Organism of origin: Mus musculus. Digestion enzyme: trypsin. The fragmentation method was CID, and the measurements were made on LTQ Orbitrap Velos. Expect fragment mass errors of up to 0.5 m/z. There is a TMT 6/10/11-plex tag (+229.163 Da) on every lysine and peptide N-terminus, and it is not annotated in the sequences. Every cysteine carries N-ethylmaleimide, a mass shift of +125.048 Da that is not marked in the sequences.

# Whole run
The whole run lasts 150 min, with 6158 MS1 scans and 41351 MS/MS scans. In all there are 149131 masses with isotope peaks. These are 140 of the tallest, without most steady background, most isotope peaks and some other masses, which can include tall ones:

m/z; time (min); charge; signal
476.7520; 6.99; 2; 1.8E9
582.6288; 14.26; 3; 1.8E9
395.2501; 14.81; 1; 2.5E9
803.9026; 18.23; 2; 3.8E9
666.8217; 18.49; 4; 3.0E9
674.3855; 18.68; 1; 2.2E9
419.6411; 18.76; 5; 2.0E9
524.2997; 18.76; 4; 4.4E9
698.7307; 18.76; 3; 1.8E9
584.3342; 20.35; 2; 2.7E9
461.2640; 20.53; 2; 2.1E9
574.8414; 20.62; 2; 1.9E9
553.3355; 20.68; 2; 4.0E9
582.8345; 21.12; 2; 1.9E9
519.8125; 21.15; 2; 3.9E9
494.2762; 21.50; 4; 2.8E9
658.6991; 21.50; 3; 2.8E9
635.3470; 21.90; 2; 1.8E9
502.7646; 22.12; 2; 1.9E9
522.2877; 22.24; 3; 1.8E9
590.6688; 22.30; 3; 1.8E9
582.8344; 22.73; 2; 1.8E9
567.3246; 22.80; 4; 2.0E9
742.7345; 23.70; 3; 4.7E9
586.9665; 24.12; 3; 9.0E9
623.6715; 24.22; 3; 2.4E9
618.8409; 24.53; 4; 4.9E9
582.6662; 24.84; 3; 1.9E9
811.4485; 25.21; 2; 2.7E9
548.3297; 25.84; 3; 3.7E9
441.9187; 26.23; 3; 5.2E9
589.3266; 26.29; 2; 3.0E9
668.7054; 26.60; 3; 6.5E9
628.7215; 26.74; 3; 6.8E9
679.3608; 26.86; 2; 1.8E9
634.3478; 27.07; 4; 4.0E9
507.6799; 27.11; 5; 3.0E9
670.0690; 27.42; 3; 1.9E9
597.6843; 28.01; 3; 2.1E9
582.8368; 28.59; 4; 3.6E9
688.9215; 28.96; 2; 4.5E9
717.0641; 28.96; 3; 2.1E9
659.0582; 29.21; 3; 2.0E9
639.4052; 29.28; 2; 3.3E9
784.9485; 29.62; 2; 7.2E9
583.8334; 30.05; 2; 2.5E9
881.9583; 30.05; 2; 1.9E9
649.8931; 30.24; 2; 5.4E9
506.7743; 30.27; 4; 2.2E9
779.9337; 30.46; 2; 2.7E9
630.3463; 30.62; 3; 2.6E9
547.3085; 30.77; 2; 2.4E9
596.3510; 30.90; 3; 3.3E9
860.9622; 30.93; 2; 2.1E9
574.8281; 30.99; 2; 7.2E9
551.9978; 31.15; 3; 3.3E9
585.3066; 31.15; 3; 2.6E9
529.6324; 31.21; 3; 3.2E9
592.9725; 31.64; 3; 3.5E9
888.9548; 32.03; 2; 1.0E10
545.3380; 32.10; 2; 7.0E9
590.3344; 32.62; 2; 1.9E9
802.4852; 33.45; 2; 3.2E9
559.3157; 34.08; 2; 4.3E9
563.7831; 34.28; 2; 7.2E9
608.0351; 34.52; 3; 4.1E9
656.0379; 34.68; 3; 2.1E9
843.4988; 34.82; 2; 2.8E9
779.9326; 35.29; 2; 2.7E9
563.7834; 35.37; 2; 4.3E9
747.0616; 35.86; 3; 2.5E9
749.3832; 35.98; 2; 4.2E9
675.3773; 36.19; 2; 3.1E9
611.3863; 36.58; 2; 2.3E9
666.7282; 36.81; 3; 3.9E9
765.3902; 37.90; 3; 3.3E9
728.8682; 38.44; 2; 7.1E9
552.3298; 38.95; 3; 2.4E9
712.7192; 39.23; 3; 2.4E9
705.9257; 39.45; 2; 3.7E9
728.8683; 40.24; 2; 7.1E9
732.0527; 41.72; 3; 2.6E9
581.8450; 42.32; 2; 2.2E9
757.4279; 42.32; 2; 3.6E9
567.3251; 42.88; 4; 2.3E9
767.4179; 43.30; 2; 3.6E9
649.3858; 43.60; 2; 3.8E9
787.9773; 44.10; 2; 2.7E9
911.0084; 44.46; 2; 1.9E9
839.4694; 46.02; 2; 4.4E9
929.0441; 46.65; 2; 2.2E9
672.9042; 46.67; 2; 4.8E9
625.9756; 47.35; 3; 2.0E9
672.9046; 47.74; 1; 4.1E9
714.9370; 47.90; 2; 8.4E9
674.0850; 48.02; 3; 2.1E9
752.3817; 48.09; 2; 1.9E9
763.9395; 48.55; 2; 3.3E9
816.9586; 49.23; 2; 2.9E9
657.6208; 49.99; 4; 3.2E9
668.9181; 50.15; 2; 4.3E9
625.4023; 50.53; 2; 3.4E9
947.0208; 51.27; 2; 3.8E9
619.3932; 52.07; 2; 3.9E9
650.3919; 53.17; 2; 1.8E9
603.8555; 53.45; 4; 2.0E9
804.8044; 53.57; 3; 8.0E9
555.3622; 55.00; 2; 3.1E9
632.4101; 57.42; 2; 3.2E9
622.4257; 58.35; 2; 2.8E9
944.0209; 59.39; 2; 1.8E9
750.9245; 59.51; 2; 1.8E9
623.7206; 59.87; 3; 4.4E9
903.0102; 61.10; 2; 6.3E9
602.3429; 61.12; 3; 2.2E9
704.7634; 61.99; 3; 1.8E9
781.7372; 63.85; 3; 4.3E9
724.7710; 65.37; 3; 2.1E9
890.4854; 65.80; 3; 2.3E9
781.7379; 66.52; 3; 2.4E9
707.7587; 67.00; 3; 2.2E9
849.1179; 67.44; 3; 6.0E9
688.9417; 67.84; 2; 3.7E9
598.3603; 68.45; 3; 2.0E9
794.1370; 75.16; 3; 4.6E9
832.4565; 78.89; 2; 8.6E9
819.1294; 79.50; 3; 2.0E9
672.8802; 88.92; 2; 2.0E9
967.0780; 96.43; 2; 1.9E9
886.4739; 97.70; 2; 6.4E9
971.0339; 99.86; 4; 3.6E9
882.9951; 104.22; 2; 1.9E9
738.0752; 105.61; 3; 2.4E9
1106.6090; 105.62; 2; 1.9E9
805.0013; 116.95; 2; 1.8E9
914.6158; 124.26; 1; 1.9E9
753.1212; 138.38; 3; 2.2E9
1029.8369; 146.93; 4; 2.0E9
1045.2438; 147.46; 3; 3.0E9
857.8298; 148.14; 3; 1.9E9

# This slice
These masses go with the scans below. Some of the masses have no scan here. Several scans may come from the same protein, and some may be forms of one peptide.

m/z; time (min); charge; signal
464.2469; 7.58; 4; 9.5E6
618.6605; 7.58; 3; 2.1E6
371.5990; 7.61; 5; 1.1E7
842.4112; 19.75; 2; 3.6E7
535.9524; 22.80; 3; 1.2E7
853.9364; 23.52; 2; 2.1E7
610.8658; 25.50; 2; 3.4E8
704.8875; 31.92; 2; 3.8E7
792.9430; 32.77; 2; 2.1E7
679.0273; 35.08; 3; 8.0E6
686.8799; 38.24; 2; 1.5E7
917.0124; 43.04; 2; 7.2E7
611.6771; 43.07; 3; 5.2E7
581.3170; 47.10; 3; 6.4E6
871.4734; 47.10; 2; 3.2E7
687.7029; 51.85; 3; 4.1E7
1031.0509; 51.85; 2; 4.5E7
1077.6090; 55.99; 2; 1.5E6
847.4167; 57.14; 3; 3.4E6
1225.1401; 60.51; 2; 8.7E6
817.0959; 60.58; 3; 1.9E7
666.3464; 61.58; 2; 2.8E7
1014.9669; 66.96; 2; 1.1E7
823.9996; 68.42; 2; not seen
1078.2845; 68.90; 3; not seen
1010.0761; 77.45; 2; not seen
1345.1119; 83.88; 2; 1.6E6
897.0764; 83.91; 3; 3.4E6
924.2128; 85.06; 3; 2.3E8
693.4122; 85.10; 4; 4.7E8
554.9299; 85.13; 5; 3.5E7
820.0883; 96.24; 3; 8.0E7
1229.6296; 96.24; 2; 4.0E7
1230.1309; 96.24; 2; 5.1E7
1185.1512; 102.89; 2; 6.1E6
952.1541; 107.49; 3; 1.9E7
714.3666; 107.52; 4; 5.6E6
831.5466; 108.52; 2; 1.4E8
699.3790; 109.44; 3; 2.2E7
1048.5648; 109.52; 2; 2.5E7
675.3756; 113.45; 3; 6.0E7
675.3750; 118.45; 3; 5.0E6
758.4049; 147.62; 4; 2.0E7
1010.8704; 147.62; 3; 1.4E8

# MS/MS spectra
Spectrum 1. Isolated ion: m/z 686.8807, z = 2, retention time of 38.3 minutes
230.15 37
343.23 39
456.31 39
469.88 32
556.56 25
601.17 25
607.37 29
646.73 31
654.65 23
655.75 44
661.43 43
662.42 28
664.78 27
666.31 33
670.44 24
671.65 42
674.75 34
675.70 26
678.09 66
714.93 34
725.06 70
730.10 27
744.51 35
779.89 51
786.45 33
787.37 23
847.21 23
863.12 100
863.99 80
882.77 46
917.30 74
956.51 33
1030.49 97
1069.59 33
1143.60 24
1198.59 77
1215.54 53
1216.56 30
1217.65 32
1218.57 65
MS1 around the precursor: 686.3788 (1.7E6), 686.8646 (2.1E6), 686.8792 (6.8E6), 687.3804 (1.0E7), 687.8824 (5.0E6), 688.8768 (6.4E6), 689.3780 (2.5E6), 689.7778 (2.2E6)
Ions assigned: 1030.49 y8 | 1198.59 b8 | 917.30 y7 | 678.09 p-H2O^2 | 343.23 b1 | 456.31 b2 | 956.51 b6 | 1069.59 b7
Top candidate: LLGCQSIER
Est. probability: 99%
Protein: Protein ELYS (Ahctf1, Q8CJF7)

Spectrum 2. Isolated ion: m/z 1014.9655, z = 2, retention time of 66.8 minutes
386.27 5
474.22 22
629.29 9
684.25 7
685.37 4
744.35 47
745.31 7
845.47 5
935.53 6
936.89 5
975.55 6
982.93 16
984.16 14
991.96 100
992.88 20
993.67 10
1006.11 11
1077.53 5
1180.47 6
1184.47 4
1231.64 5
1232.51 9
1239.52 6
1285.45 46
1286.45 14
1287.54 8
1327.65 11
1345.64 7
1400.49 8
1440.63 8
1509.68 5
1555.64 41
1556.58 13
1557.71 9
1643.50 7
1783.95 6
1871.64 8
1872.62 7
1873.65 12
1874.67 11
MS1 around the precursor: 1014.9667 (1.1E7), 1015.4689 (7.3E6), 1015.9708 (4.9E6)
Ions assigned: no ion series assigned
Top candidate: unassigned

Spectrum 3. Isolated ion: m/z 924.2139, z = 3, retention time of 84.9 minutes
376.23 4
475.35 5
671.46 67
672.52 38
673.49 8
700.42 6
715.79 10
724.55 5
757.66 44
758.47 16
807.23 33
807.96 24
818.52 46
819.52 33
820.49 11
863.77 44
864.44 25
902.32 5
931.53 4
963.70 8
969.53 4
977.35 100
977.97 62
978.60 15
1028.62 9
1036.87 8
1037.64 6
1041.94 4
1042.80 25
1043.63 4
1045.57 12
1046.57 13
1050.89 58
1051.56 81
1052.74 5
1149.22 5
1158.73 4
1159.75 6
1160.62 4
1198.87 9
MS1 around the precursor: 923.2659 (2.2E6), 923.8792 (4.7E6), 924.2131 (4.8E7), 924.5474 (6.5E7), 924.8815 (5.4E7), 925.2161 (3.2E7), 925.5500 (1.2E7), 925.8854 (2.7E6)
Ions assigned: 977.35 b13^2 | 671.46 y4 | 1050.89 b14^2 | 818.52 y5 | 757.66 b9^2 | 863.77 b11^2 | 672.52 y4 M+1 | 807.23 b10^2 | 864.44 a4 | 1045.57 y7 | 1028.62 y7-NH3 | 475.35 y2 | 724.55 b2 | 376.23 y1 | 1158.73 y8
Top candidate: HKPAFTEEDVLNIFPVVK
Est. probability: 99%
Protein: Clustered mitochondria protein homolog (Cluh, Q5SW19)

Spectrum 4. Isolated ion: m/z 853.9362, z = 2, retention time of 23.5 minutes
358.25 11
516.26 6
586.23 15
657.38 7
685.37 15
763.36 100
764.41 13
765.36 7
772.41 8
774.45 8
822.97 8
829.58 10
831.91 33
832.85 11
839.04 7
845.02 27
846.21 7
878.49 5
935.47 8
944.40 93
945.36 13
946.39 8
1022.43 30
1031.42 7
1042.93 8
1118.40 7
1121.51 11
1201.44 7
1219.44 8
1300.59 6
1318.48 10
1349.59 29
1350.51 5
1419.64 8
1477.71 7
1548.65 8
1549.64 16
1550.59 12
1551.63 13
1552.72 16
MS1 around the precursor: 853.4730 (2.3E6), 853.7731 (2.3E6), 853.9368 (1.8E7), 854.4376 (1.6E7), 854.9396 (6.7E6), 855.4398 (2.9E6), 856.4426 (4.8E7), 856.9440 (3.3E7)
Ions assigned: 763.36 y7 | 944.40 b6 | 1022.43 y10 | 1349.59 y12 | 845.02 p-H2O^2 | 685.37 b3 | 586.23 b2 | 945.36 b6 M+1 | 764.41 y7 M+1 | 1121.51 y11 | 358.25 b1 | 1318.48 b10 | 1219.44 b9 | 772.41 b4 | 1419.64 b11 | 935.47 y9 | 657.38 a3 | 1031.42 b7 | 1118.40 b8 | 1201.44 b9-H2O | 1300.59 b10-H2O | 878.49 y8 | 1350.51 y12 M+1
Top candidate: QCVSGDSSTVTLR
Est. probability: 99%
Protein: Probable cysteine--tRNA ligase, mitochondrial (Cars2, Q8BYM8)

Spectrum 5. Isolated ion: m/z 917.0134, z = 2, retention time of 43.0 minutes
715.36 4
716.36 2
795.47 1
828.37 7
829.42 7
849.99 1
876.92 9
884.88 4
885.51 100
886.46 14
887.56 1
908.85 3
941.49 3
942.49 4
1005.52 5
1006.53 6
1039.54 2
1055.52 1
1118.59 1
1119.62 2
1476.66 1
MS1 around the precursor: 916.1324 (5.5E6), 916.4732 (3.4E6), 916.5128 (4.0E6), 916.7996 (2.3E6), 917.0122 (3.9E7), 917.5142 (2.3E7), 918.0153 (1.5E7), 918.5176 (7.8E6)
Ions assigned: 828.37 b5 | 1005.52 y7 | 715.36 b4 | 716.36 b4 M+1 | 795.47 y5
Top candidate: QNGWLPISAM(ox)NK
Est. probability: 90%
Protein: NADH dehydrogenase [ubiquinone] flavoprotein 2, mitochondrial (Ndufv2, Q9D6J6)

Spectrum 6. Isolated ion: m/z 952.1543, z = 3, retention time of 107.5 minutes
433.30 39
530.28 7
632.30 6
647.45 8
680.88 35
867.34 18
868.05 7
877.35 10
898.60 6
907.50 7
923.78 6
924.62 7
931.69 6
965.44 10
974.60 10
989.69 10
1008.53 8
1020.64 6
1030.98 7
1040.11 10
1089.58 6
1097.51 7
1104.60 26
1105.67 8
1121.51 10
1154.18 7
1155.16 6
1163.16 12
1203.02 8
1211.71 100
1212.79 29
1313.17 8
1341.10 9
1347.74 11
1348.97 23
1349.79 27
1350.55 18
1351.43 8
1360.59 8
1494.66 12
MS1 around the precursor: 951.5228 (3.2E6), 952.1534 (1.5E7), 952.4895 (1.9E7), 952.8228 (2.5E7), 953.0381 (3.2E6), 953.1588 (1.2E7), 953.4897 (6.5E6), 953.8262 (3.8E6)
Ions assigned: 1211.71 b19^2 | 433.30 y2 | 680.88 b10^2 | 1104.60 b17^2 | 867.34 b13^2 | 1494.66 y11 | 1163.16 y18^2 | 1347.74 y10 | 989.69 y15^2 | 1121.51 y8 | 1040.11 b16^2 | 877.35 b6 | 974.60 b15^2 | 965.44 b15-H2O^2 | 1203.02 b19-NH3^2 or b19-H2O^2 | 1008.53 y7 | 1360.59 b10 | 647.45 y4 | 907.50 y6 | 1097.51 y17^2 | 1030.98 b16-H2O^2 | 923.78 b14^2 | 1089.58 b8
Top candidate: GNEMSEVLRDFPELTMEVDGK
Est. probability: 99%
Protein: V-type proton ATPase catalytic subunit A (Atp6v1a, P50516)

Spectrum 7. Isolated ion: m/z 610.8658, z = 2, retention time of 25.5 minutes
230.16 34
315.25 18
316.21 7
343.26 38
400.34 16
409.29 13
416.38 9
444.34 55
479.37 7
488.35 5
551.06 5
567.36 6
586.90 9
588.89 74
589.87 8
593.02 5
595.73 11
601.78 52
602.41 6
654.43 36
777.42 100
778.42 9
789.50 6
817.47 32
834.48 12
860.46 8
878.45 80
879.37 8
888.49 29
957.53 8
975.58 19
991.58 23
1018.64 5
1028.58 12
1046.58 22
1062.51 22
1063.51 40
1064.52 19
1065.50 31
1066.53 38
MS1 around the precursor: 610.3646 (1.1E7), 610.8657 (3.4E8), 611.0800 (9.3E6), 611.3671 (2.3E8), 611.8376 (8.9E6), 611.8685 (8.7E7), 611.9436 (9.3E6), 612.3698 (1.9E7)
Ions assigned: 777.42 y7 | 878.45 y8 | 444.34 b2 | 601.78 p-H2O^2 | 343.26 b1 | 654.43 b4 | 817.47 b5 | 888.49 b6 | 1046.58 b8 | 975.58 b7 | 315.25 a1 | 1028.58 b8-H2O | 416.38 a2 | 778.42 y7 M+1 | 957.53 b7-H2O | 860.46 y8-H2O | 879.37 y8 M+1 | 789.50 a5 | 567.36 y5 | 1018.64 a8
Top candidate: LTPLYASAR
Est. probability: 99%
Protein: Leukotriene C4 synthase (Ltc4s, Q60860)

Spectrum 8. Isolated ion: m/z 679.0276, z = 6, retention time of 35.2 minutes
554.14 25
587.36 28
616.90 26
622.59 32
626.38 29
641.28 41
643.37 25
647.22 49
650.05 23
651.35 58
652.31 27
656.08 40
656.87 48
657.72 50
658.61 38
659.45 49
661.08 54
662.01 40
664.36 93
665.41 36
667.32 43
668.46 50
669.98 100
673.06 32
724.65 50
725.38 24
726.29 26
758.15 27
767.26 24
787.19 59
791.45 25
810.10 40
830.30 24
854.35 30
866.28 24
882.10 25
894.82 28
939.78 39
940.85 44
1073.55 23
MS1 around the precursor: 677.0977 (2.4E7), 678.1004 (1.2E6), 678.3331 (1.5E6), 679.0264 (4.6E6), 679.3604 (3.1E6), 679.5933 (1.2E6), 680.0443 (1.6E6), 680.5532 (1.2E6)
Ions assigned: no ion series assigned
Top candidate: not identified

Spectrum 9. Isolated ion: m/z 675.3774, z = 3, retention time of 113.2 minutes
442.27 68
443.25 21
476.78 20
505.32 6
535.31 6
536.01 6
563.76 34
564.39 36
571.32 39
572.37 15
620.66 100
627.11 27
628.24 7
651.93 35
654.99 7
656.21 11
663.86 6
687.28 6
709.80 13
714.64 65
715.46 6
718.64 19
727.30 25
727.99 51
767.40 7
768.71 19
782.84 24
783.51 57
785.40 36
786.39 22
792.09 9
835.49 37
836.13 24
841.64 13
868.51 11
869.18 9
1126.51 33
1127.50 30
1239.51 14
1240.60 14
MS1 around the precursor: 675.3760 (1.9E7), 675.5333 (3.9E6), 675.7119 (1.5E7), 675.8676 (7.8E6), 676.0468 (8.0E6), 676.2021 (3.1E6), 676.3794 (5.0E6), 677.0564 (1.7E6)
Ions assigned: 620.66 b10^2 | 442.27 y4 | 571.32 y5 or b3 | 785.40 y7 | 563.76 b9^2 | 1126.51 b9 | 1127.50 b9 M+1 | 782.84 b13-H2O^2 | 786.39 y7 M+1 | 443.25 y4 M+1 | 1239.51 b10 | 841.64 y16^2 | 792.09 b13^2 | 767.40 y7-H2O
Top candidate: ILDVGCGGGLLTEPLGR
Est. probability: 90%
Protein: Ubiquinone biosynthesis O-methyltransferase, mitochondrial (Coq3, Q8BMS4)

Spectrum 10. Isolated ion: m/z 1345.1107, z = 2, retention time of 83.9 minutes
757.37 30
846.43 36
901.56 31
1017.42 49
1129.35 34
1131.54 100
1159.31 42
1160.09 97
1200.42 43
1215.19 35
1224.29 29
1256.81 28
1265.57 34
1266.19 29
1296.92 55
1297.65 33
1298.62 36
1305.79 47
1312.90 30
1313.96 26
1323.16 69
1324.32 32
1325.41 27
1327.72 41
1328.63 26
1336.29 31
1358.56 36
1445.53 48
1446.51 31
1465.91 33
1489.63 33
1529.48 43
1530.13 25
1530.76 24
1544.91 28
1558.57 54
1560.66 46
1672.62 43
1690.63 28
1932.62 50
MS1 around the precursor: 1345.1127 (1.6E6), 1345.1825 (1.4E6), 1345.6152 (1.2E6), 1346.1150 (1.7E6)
Ions assigned: 1131.54 y10 | 1558.57 b11 | 1932.62 y17 | 1017.42 y9 | 1445.53 b10 | 1560.66 y14 | 1200.42 b8 | 1672.62 b12 | 1358.56 y12 | 1129.35 b7 | 1489.63 y13 | 1336.29 p-H2O^2 | 1446.51 b10 M+1 | 757.37 b4
Top candidate: EGICGSCAMNINGGNTLACTR
Est. probability: 90%
Protein: Succinate dehydrogenase [ubiquinone] iron-sulfur subunit, mitochondrial (Sdhb, Q9CQA3)

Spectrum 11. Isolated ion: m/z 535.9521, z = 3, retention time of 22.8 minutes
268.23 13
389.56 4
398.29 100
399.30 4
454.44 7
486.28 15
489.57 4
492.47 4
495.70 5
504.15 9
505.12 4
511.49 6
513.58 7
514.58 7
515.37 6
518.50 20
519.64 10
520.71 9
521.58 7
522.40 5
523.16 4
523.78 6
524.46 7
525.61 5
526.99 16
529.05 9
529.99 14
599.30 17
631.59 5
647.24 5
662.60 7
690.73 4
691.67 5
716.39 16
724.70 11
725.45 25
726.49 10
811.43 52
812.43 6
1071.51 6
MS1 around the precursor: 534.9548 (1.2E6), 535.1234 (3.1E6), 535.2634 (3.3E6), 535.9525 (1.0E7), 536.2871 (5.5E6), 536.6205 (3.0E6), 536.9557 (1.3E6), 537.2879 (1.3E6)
Ions assigned: 398.29 y6^2 | 811.43 b5 | 599.30 b3 | 716.39 b10^2 | 486.28 b2 | 529.99 p-H2O^3 | 268.23 y4^2 | 504.15 y8^2 | 812.43 b5 M+1 | 1071.51 b7
Top candidate: QQLPDMEFGRR
Est. probability: 99%
Protein: Peptidylprolyl isomerase domain and WD repeat-containing protein 1 (Ppwd1, Q8CEC6)

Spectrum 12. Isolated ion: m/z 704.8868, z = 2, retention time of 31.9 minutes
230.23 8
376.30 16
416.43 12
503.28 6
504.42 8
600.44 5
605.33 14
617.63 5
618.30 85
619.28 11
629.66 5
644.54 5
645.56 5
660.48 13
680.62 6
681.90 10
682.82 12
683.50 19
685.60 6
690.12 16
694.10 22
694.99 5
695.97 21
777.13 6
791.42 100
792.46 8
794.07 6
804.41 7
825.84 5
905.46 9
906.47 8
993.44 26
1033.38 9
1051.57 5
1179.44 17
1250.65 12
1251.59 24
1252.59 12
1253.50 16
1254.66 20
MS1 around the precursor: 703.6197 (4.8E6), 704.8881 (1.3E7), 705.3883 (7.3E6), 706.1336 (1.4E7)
Ions assigned: 791.42 y4 | 618.30 b3 | 993.44 y6 | 695.97 p-H2O^2 | 376.30 y1 | 605.33 y3 | 416.43 b1 | 619.28 b3 M+1 | 1033.38 b6 | 905.46 b5 | 504.42 y2 | 906.47 y5 | 792.46 y4 M+1 | 804.41 b4 | 503.28 b2 | 600.44 b3-H2O
Top candidate: WSDWTQK
Est. probability: 99%
Protein: Oncostatin-M-specific receptor subunit beta (Osmr, O70458)

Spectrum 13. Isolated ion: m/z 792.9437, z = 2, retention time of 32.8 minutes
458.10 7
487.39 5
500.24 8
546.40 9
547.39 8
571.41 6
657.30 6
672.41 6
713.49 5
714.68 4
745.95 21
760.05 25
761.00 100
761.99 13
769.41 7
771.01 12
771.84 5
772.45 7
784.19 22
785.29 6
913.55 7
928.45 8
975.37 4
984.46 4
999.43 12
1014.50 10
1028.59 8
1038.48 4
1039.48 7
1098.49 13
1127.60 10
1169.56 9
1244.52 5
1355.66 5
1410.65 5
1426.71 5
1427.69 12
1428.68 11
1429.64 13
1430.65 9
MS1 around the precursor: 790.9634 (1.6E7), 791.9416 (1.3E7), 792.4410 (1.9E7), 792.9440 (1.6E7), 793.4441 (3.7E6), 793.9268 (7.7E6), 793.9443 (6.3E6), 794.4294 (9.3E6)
Ions assigned: 784.19 p-H2O^2 | 1098.49 b7 | 999.43 b6 | 1127.60 y10 | 1014.50 y9 | 1169.56 b8 | 928.45 b5 | 913.55 y8 | 458.10 b1 | 772.45 a4 | 672.41 b3 | 657.30 y6 | 571.41 b2 | 1410.65 b10 | 487.39 y4
Top candidate: CLTQQAVALQR
Est. probability: 99%
Protein: Clustered mitochondria protein homolog (Cluh, Q5SW19)

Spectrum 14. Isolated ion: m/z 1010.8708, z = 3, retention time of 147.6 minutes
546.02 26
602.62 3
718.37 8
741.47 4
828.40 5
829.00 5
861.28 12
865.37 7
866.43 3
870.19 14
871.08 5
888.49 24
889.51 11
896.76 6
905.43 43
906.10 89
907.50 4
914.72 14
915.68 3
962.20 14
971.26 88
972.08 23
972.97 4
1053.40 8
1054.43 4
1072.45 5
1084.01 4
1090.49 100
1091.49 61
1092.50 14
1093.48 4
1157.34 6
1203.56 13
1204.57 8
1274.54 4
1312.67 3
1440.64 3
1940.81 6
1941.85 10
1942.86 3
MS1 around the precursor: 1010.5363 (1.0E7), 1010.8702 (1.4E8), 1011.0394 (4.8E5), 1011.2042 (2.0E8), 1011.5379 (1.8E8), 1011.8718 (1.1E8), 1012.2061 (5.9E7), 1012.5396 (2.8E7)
Ions assigned: 1090.49 y8 | 971.26 b16^2 | 1091.49 y8 M+1 | 905.43 b15-H2O^2 | 546.02 y8^2 | 888.49 b6 | 870.19 b14-H2O^2 | 962.20 b16-H2O^2 | 914.72 b15^2 | 1203.56 y9 | 889.51 b6 M+1 | 718.37 y4 | 1204.57 y9 M+1 | 865.37 y5 | 1157.34 b20^2 | 828.40 b13^2 | 741.47 b5 | 1274.54 y10 | 1084.01 b19^2 | 866.43 y5 M+1 | 1440.64 b10 | 1312.67 b9
Top candidate: VLDALFPCVQGGTTAIPGAFGCGK
Est. probability: 90%
Protein: V-type proton ATPase catalytic subunit A (Atp6v1a, P50516)

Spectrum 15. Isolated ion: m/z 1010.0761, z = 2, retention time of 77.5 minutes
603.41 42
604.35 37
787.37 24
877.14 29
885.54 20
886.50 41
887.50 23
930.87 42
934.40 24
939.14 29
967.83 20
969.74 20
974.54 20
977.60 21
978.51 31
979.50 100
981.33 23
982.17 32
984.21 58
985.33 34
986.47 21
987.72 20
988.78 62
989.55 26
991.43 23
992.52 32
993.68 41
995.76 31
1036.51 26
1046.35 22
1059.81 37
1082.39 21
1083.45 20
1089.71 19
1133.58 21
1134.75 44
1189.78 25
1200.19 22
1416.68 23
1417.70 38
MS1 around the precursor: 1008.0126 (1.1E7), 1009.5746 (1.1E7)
Ions assigned: no ion series assigned
Top candidate: none found

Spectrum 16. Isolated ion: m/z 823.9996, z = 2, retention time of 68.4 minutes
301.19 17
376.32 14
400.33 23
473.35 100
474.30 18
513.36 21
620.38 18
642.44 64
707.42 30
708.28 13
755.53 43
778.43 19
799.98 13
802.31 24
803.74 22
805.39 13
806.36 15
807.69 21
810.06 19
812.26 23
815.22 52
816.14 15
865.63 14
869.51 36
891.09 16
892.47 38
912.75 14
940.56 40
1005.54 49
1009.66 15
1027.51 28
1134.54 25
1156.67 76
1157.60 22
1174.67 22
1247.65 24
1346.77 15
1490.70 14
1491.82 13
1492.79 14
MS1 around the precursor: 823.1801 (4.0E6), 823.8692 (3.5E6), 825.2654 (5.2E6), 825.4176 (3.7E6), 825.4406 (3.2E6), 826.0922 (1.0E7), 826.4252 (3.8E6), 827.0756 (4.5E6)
Ions assigned: 473.35 y2 | 1156.67 b9-H2O | 642.44 b4 | 815.22 p-H2O^2 | 1005.54 y7 | 755.53 b5 | 940.56 b7 | 892.47 y6 | 869.51 b6 | 707.42 y4 | 1027.51 b8 | 1134.54 y8 | 1247.65 y9 | 400.33 b2 | 1174.67 b9 | 513.36 b3 | 778.43 y5 | 474.30 y2 M+1 | 620.38 y3 | 301.19 b1 | 1346.77 y10 | 1009.66 b8-H2O | 376.32 y1 | 708.28 y4 M+1
Top candidate: AVLELNASFPK
Est. probability: 99%
Protein: F-box/LRR-repeat protein 4 (Fbxl4, Q8BH70)

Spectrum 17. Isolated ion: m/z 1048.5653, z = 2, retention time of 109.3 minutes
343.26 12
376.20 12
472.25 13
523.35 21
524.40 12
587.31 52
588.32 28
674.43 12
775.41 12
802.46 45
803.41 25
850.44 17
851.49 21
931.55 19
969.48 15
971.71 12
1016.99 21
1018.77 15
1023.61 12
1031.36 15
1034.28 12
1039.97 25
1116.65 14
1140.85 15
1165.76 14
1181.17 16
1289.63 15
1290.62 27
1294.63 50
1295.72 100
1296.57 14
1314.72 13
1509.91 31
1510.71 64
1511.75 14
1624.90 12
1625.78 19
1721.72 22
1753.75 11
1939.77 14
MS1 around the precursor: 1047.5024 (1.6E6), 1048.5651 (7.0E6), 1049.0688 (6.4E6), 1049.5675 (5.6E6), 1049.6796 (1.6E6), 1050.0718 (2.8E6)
Ions assigned: 587.31 b3 | 1294.63 y8 | 802.46 b5 | 1509.91 y10 | 803.41 b5 M+1 | 523.35 y2 | 850.44 y4 | 472.25 b2 | 1624.90 y11 | 343.26 b1 | 674.43 b4 | 376.20 y1 | 1753.75 y12
Top candidate: IEDSQPFSLCVFK
Est. probability: 99%
Protein: Putative gag-pol protein (gag-pol, A0A346I7J8)

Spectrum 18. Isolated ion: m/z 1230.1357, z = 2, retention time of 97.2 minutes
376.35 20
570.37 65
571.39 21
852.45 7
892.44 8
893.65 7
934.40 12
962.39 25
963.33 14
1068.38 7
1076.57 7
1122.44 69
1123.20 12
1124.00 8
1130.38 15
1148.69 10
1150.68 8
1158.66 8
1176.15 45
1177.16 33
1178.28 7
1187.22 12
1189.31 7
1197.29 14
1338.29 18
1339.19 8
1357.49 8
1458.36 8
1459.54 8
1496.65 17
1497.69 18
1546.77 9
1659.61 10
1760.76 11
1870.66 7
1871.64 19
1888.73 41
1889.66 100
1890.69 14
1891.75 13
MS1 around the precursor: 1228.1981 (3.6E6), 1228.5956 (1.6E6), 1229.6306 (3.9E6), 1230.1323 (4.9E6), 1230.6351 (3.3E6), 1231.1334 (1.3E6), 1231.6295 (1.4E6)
Ions assigned: 570.37 y3 | 1888.73 b14 | 962.39 b4 | 571.39 y3 M+1 | 376.35 y1 | 1497.69 y13 M+1 | 1496.65 y13 | 1130.38 b6 | 963.33 b4 M+1 | 1187.22 b7 | 934.40 a4 | 1458.36 b10 | 1357.49 b9 | 1459.54 b10 M+1 | 1870.66 b14-H2O
Top candidate: FCCEPAGGLTSLTEPPK via the M+1 peak
Est. probability: 70%
Protein: NADH dehydrogenase [ubiquinone] flavoprotein 2, mitochondrial (Ndufv2, Q9D6J6), if the peptide is right

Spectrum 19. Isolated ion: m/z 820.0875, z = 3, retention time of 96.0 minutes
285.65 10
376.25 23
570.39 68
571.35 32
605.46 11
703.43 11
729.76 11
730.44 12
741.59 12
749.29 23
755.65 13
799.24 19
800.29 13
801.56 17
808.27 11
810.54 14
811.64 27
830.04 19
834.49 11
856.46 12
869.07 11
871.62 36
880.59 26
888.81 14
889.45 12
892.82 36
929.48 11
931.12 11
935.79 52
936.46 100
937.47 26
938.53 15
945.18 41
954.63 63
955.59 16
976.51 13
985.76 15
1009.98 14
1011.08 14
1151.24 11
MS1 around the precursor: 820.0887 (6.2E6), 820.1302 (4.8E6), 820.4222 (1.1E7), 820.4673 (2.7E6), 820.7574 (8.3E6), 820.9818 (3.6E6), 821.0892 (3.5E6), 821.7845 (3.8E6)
Ions assigned: 570.39 y3 | 935.79 b14-H2O^2 | 945.18 b14^2 | 871.62 b13-H2O^2 | 571.35 y3 M+1 | 880.59 b13^2 | 376.25 y1 | 749.29 y13^2 | 830.04 b12^2 | 729.76 b10^2 | 605.46 b2 | 285.65 y3^2
Top candidate: FCCEPAGGLTSLTEPPK
Est. probability: 90%
Protein: NADH dehydrogenase [ubiquinone] flavoprotein 2, mitochondrial (Ndufv2, Q9D6J6)

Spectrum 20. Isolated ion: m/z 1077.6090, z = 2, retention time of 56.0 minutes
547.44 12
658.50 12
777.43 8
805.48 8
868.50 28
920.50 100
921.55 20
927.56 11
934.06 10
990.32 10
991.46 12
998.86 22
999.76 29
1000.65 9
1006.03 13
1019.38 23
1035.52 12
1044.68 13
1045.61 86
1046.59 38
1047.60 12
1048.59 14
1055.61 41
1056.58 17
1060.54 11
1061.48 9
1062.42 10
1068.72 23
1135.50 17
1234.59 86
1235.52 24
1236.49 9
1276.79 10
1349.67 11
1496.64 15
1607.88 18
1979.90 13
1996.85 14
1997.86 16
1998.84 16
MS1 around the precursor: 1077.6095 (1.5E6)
Ions assigned: 920.50 b4 | 1234.59 y11 | 868.50 b12^2 | 1235.52 y11 M+1 | 1068.72 p-H2O^2 | 921.55 b4 M+1 | 1607.88 b11 | 1135.50 y10 | 1496.64 y13 | 1048.59 y9 | 1979.90 b14 | 658.50 b2 | 991.46 y8 | 547.44 y4 | 927.56 y14^2 | 1349.67 y12 | 1276.79 b8 | 934.06 b13^2 | 777.43 y6 or a3 | 805.48 b3
Top candidate: AKFDVSGLTTEQMLR
Est. probability: 99%
Protein: Exopolyphosphatase PRUNE1 (Prune1, Q8BIW1)

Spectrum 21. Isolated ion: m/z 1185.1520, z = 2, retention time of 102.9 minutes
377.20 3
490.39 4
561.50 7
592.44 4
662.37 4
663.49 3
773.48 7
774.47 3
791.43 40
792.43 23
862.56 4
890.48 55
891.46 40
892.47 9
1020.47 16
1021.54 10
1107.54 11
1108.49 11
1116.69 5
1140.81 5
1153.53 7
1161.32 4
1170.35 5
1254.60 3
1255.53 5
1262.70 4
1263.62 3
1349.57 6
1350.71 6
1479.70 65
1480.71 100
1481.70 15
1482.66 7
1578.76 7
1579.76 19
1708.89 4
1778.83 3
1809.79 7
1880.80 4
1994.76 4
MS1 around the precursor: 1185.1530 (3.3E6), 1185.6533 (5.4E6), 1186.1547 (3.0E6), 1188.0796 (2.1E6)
Ions assigned: 1479.70 y11 | 890.48 b6 | 791.43 b5 | 891.46 b6 M+1 | 792.43 b5 M+1 | 1020.47 y7 | 1107.54 y8 | 1021.54 y7 M+1 | 773.48 b5-H2O | 561.50 b3 | 1578.76 y12 | 1349.57 b10 | 1350.71 b10 M+1 | 862.56 a6 | 662.37 b4 | 490.39 b2 | 1262.70 b9 | 592.44 y3 | 377.20 b1 | 1263.62 b9 M+1 | 774.47 b5-H2O M+1 | 1254.60 y9
Top candidate: FLATEVPQFSPSLMSEK
Est. probability: 99%
Protein: Metal transporter CNNM4 (Cnnm4, Q69ZF7)

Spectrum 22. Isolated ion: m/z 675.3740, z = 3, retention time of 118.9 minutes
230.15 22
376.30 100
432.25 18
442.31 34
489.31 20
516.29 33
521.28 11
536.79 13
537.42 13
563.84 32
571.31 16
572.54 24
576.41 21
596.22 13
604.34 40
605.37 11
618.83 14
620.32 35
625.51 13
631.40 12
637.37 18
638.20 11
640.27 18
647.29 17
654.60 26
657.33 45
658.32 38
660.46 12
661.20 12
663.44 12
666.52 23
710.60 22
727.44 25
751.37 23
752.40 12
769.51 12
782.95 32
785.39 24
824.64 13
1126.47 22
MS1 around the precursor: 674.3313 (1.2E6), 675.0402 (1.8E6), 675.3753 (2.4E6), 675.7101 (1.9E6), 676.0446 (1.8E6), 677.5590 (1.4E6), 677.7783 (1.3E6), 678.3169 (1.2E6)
The same precursor as scan 9, but 6 min later. The peaks in common include that scan's b9, b9^2, b10^2, y4 and y7.
Ions assigned: 620.32 b10^2 | 442.31 y4 | 563.84 b9^2 | 782.95 b13-H2O^2 | 727.44 b5 or y14^2 | 785.39 y7 | 1126.47 b9 | 640.27 y12-H2O^2 | 571.31 y5 or b3
Top candidate: ILDVGCGGGLLTEPLGR
Est. probability: 90%
Protein: Ubiquinone biosynthesis O-methyltransferase, mitochondrial (Coq3, Q8BMS4)

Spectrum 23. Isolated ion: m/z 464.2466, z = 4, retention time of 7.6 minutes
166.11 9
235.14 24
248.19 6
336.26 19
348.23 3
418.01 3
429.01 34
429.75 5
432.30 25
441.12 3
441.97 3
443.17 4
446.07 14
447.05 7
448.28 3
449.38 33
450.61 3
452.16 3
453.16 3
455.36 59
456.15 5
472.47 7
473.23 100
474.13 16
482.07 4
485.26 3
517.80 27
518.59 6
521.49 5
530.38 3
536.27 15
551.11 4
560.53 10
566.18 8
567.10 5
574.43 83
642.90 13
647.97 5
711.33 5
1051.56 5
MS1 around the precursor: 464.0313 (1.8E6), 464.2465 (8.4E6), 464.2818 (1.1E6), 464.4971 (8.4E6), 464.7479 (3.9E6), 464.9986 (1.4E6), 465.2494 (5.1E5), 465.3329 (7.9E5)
Ions assigned: 473.23 b2 | 574.43 y9^2 | 455.36 b2-H2O or y11-H2O^3 | 429.01 y10^3 | 449.38 y7^2 | 517.80 y8^2 | 336.26 y5^2 | 474.13 b2 M+1 | 642.90 y10^2 | 166.11 y2^2 | 443.17 y3-NH3
Top candidate: QDPHLHPENPERR
Est. probability: 99%
Protein: Large ribosomal subunit protein bL28m (Mrpl28, Q9D1B9)

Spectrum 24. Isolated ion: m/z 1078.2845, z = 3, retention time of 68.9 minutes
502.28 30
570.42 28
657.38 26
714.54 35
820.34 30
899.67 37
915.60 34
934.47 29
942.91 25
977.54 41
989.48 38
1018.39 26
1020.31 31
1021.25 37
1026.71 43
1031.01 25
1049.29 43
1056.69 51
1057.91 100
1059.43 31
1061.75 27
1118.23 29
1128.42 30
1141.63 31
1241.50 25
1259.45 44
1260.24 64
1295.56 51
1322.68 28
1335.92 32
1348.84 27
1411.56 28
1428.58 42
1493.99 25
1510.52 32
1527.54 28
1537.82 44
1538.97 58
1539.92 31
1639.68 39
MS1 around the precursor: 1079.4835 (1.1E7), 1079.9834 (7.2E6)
Ions assigned: 1259.45 y19^2 | 1428.58 b23^2 | 977.54 y7 | 714.54 b5 | 915.60 b13^2
Top candidate: LATQAPWSTTEKGPLTISAQESVK via the M+2 peak
Est. probability: 40%
Protein: Intersectin-1 (Itsn1, Q9Z0R4), if the peptide is right

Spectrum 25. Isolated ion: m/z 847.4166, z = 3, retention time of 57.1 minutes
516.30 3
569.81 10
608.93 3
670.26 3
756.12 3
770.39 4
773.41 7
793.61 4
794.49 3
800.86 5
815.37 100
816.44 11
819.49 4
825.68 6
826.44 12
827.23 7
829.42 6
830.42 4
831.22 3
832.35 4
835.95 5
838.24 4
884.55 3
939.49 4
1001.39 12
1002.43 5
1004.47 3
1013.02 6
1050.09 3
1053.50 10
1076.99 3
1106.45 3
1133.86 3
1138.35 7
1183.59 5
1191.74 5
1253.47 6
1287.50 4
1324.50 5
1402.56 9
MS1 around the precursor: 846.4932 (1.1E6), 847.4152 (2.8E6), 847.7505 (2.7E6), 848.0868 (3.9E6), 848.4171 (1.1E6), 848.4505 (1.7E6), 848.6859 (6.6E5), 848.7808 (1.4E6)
Ions assigned: 1001.39 y7 | 826.44 b5 | 569.81 y8^2 | 1053.50 b7 | 1402.56 b10 | 1138.35 y8 | 773.41 y6 | 1253.47 y9 | 1013.02 b14^2 | 1183.59 b17^2 | 1002.43 y7 M+1 | 1324.50 y10 | 939.49 b6 | 1287.50 b9 | 770.39 b11^2 | 1076.99 b15^2 | 1106.45 y17^2 | 670.26 b3 | 1050.09 y16^2 | 516.30 y4 | 884.55 b12^2 | 1133.86 b16^2
Top candidate: VICVGLNYADHCQEQNVR
Est. probability: 99%
Protein: Oxaloacetate tautomerase Fahd2a, mitochondrial (Fahd2a, Q3TC72)

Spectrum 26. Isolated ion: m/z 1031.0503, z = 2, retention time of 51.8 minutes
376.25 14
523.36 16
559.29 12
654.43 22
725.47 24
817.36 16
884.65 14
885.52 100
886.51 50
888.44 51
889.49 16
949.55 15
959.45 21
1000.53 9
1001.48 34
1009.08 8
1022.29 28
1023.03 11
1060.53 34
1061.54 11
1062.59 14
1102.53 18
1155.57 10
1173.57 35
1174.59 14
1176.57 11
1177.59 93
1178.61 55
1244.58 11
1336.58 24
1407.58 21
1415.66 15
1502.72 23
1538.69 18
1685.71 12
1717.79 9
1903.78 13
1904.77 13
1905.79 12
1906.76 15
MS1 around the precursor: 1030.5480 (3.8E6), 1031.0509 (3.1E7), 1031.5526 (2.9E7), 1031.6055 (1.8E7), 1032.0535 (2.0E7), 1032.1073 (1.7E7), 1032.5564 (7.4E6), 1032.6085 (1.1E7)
Ions assigned: 888.44 y5 or b7 | 1173.57 y8 | 1001.48 b8 | 1060.53 y7 | 1022.29 p-H2O^2 | 1336.58 b11 | 725.47 y4 | 1502.72 y12 | 654.43 y3 | 959.45 y6 | 1407.58 b12 | 1538.69 b13 | 1102.53 b9 | 523.36 y2 | 817.36 b6 | 1415.66 y11 | 376.25 y1 | 1174.59 y8 M+1 | 559.29 b3 | 1685.71 b14 | 1023.03 p-NH3^2 | 1244.58 y9 | 1061.54 y7 M+1 | 1155.57 b10-H2O or y8-H2O | 1717.79 y14
Top candidate: NSQSGNALTAYAMFK
Est. probability: 99%
Protein: Protein FAM210A (Fam210a, Q8BGY7)

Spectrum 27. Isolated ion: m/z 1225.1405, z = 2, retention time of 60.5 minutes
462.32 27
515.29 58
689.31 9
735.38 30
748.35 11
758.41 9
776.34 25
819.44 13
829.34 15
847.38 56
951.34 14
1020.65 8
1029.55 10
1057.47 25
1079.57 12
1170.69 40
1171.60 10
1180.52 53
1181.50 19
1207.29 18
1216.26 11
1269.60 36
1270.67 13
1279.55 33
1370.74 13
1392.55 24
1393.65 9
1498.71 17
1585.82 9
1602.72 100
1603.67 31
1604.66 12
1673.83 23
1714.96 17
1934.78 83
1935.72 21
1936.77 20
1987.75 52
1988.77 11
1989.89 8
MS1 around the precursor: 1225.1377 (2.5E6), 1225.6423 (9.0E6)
Ions assigned: 1602.72 y15 | 1934.78 y19 | 515.29 b3 | 847.38 b7 | 1180.52 y11 | 1987.75 b18 | 1170.69 b10 | 1269.60 b11 | 1279.55 y12 | 1603.67 y15 M+1 | 735.38 y7 | 462.32 y4 | 1057.47 b9 | 776.34 b6 | 1392.55 y13 | 1673.83 y16 | 1935.72 y19 M+1 | 1181.50 y11 M+1 | 1498.71 b13 | 1714.96 b15 | 829.34 b7-H2O | 951.34 y9 | 819.44 a7 | 1270.67 b11 M+1 | 1370.74 b12 | 1079.57 y10 | 1988.77 b18 M+1 | 1216.26 p-H2O^2 | 748.35 a6 | 1171.60 b10 M+1 | 1029.55 a9 | 689.31 b5 | 1393.65 y13 M+1 | 758.41 b6-H2O | 1585.82 b14
Top candidate: LGDSSSAPLLVTQSEGTDLSSR
Est. probability: 99%
Protein: A-kinase anchor protein 10, mitochondrial (Akap10, O88845)

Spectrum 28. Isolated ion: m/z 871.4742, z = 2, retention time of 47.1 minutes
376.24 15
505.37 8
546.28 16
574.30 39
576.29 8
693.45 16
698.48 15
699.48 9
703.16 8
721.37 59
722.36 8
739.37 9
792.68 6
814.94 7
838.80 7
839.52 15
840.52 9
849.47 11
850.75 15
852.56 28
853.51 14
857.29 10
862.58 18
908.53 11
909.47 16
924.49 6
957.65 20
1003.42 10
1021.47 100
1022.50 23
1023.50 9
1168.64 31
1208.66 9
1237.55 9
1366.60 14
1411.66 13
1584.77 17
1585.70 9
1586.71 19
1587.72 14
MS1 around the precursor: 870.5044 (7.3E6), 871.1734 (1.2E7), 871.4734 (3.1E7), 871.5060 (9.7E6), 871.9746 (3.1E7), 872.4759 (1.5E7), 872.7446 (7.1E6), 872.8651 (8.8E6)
Ions assigned: 1021.47 y7 | 721.37 b4 | 574.30 b3 | 1168.64 y8 | 1022.50 y7 M+1 | 862.58 p-H2O^2 | 546.28 a3 | 693.45 a4 | 376.24 y1 | 1366.60 b10 | 1411.66 y10 | 1003.42 b7 | 739.37 y4 | 1237.55 b9 | 576.29 y3 | 505.37 y2 | 703.16 b4-H2O | 924.49 y6
Top candidate: TGWFPANYAEK
Est. probability: 99%
Protein: Intersectin-1 (Itsn1, Q9Z0R4)

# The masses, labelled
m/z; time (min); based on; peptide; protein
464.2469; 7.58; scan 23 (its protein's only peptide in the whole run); QDPHLHPENPERR; Mrpl28 (rests on one peptide)
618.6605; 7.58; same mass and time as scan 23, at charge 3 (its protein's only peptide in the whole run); QDPHLHPENPERR; Mrpl28 (rests on one peptide)
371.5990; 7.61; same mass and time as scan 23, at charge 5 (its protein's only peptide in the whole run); QDPHLHPENPERR; Mrpl28 (rests on one peptide)
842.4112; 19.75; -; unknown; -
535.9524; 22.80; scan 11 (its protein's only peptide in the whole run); QQLPDMEFGRR; Ppwd1 (rests on one peptide)
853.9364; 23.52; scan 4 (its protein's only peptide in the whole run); QCVSGDSSTVTLR; Cars2 (rests on one peptide)
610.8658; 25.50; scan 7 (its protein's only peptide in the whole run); LTPLYASAR; Ltc4s (rests on one peptide)
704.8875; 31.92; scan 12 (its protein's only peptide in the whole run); WSDWTQK; Osmr (rests on one peptide)
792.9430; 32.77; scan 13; CLTQQAVALQR; Cluh
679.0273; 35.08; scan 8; unknown; -
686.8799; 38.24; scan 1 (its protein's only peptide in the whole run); LLGCQSIER; Ahctf1 (rests on one peptide)
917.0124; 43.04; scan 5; QNGWLPISAM(ox)NK; Ndufv2
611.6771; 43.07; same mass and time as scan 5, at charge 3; QNGWLPISAM(ox)NK; Ndufv2
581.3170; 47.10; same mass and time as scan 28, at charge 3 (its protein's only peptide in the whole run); TGWFPANYAEK; Itsn1 (rests on one peptide)
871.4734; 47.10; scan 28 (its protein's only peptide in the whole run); TGWFPANYAEK; Itsn1 (rests on one peptide)
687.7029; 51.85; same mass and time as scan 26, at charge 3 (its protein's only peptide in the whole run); NSQSGNALTAYAMFK; Fam210a (rests on one peptide)
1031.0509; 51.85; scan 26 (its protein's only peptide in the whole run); NSQSGNALTAYAMFK; Fam210a (rests on one peptide)
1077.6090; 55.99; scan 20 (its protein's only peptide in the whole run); AKFDVSGLTTEQMLR; Prune1 (rests on one peptide)
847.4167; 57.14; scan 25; VICVGLNYADHCQEQNVR; Fahd2a
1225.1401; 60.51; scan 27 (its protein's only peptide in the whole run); LGDSSSAPLLVTQSEGTDLSSR; Akap10 (rests on one peptide)
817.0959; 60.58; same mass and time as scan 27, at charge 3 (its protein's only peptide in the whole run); LGDSSSAPLLVTQSEGTDLSSR; Akap10 (rests on one peptide)
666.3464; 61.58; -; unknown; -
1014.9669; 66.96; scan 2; unknown; -
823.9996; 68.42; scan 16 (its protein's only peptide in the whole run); AVLELNASFPK; Fbxl4 (rests on one peptide)
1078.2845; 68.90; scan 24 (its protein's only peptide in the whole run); LATQAPWSTTEKGPLTISAQESVK via the M+2 peak (only a guess); Itsn1, if the peptide is right (rests on one peptide)
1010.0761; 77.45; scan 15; unknown; -
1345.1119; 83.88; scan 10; EGICGSCAMNINGGNTLACTR; Sdhb
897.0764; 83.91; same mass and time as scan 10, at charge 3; EGICGSCAMNINGGNTLACTR; Sdhb
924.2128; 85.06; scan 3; HKPAFTEEDVLNIFPVVK; Cluh
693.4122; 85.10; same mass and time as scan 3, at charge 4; HKPAFTEEDVLNIFPVVK; Cluh
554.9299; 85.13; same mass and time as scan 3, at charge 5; HKPAFTEEDVLNIFPVVK; Cluh
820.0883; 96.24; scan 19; FCCEPAGGLTSLTEPPK; Ndufv2
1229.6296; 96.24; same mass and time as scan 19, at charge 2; FCCEPAGGLTSLTEPPK; Ndufv2
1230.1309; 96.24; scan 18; FCCEPAGGLTSLTEPPK via the M+1 peak (uncertain); Ndufv2, if the peptide is right
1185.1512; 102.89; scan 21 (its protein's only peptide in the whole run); FLATEVPQFSPSLMSEK; Cnnm4 (rests on one peptide)
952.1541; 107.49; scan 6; GNEMSEVLRDFPELTMEVDGK; Atp6v1a
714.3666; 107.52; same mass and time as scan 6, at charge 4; GNEMSEVLRDFPELTMEVDGK; Atp6v1a
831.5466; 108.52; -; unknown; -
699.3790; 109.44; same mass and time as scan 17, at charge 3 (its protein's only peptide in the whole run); IEDSQPFSLCVFK; gag-pol (rests on one peptide)
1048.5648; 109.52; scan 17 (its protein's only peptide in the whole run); IEDSQPFSLCVFK; gag-pol (rests on one peptide)
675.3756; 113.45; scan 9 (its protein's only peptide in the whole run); ILDVGCGGGLLTEPLGR; Coq3 (rests on one peptide)
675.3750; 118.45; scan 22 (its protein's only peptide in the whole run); ILDVGCGGGLLTEPLGR; Coq3 (rests on one peptide)
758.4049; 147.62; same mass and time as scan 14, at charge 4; VLDALFPCVQGGTTAIPGAFGCGK; Atp6v1a
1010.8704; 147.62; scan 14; VLDALFPCVQGGTTAIPGAFGCGK; Atp6v1a

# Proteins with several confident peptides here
- Scans 3 and 13: 2 peptides of Clustered mitochondria protein homolog (Cluh, Q5SW19). These scans cover residues 954-971 and 1198-1208 of its 1315 residues.
- Scans 5 and 19: 2 peptides of NADH dehydrogenase [ubiquinone] flavoprotein 2, mitochondrial (Ndufv2, Q9D6J6). These scans cover residues 88-99 and 222-238 of its 248 residues. Scan 18 may belong here too.
- Scans 6 and 14: 2 peptides of V-type proton ATPase catalytic subunit A (Atp6v1a, P50516). These scans cover residues 233-256 and 281-301 of its 617 residues.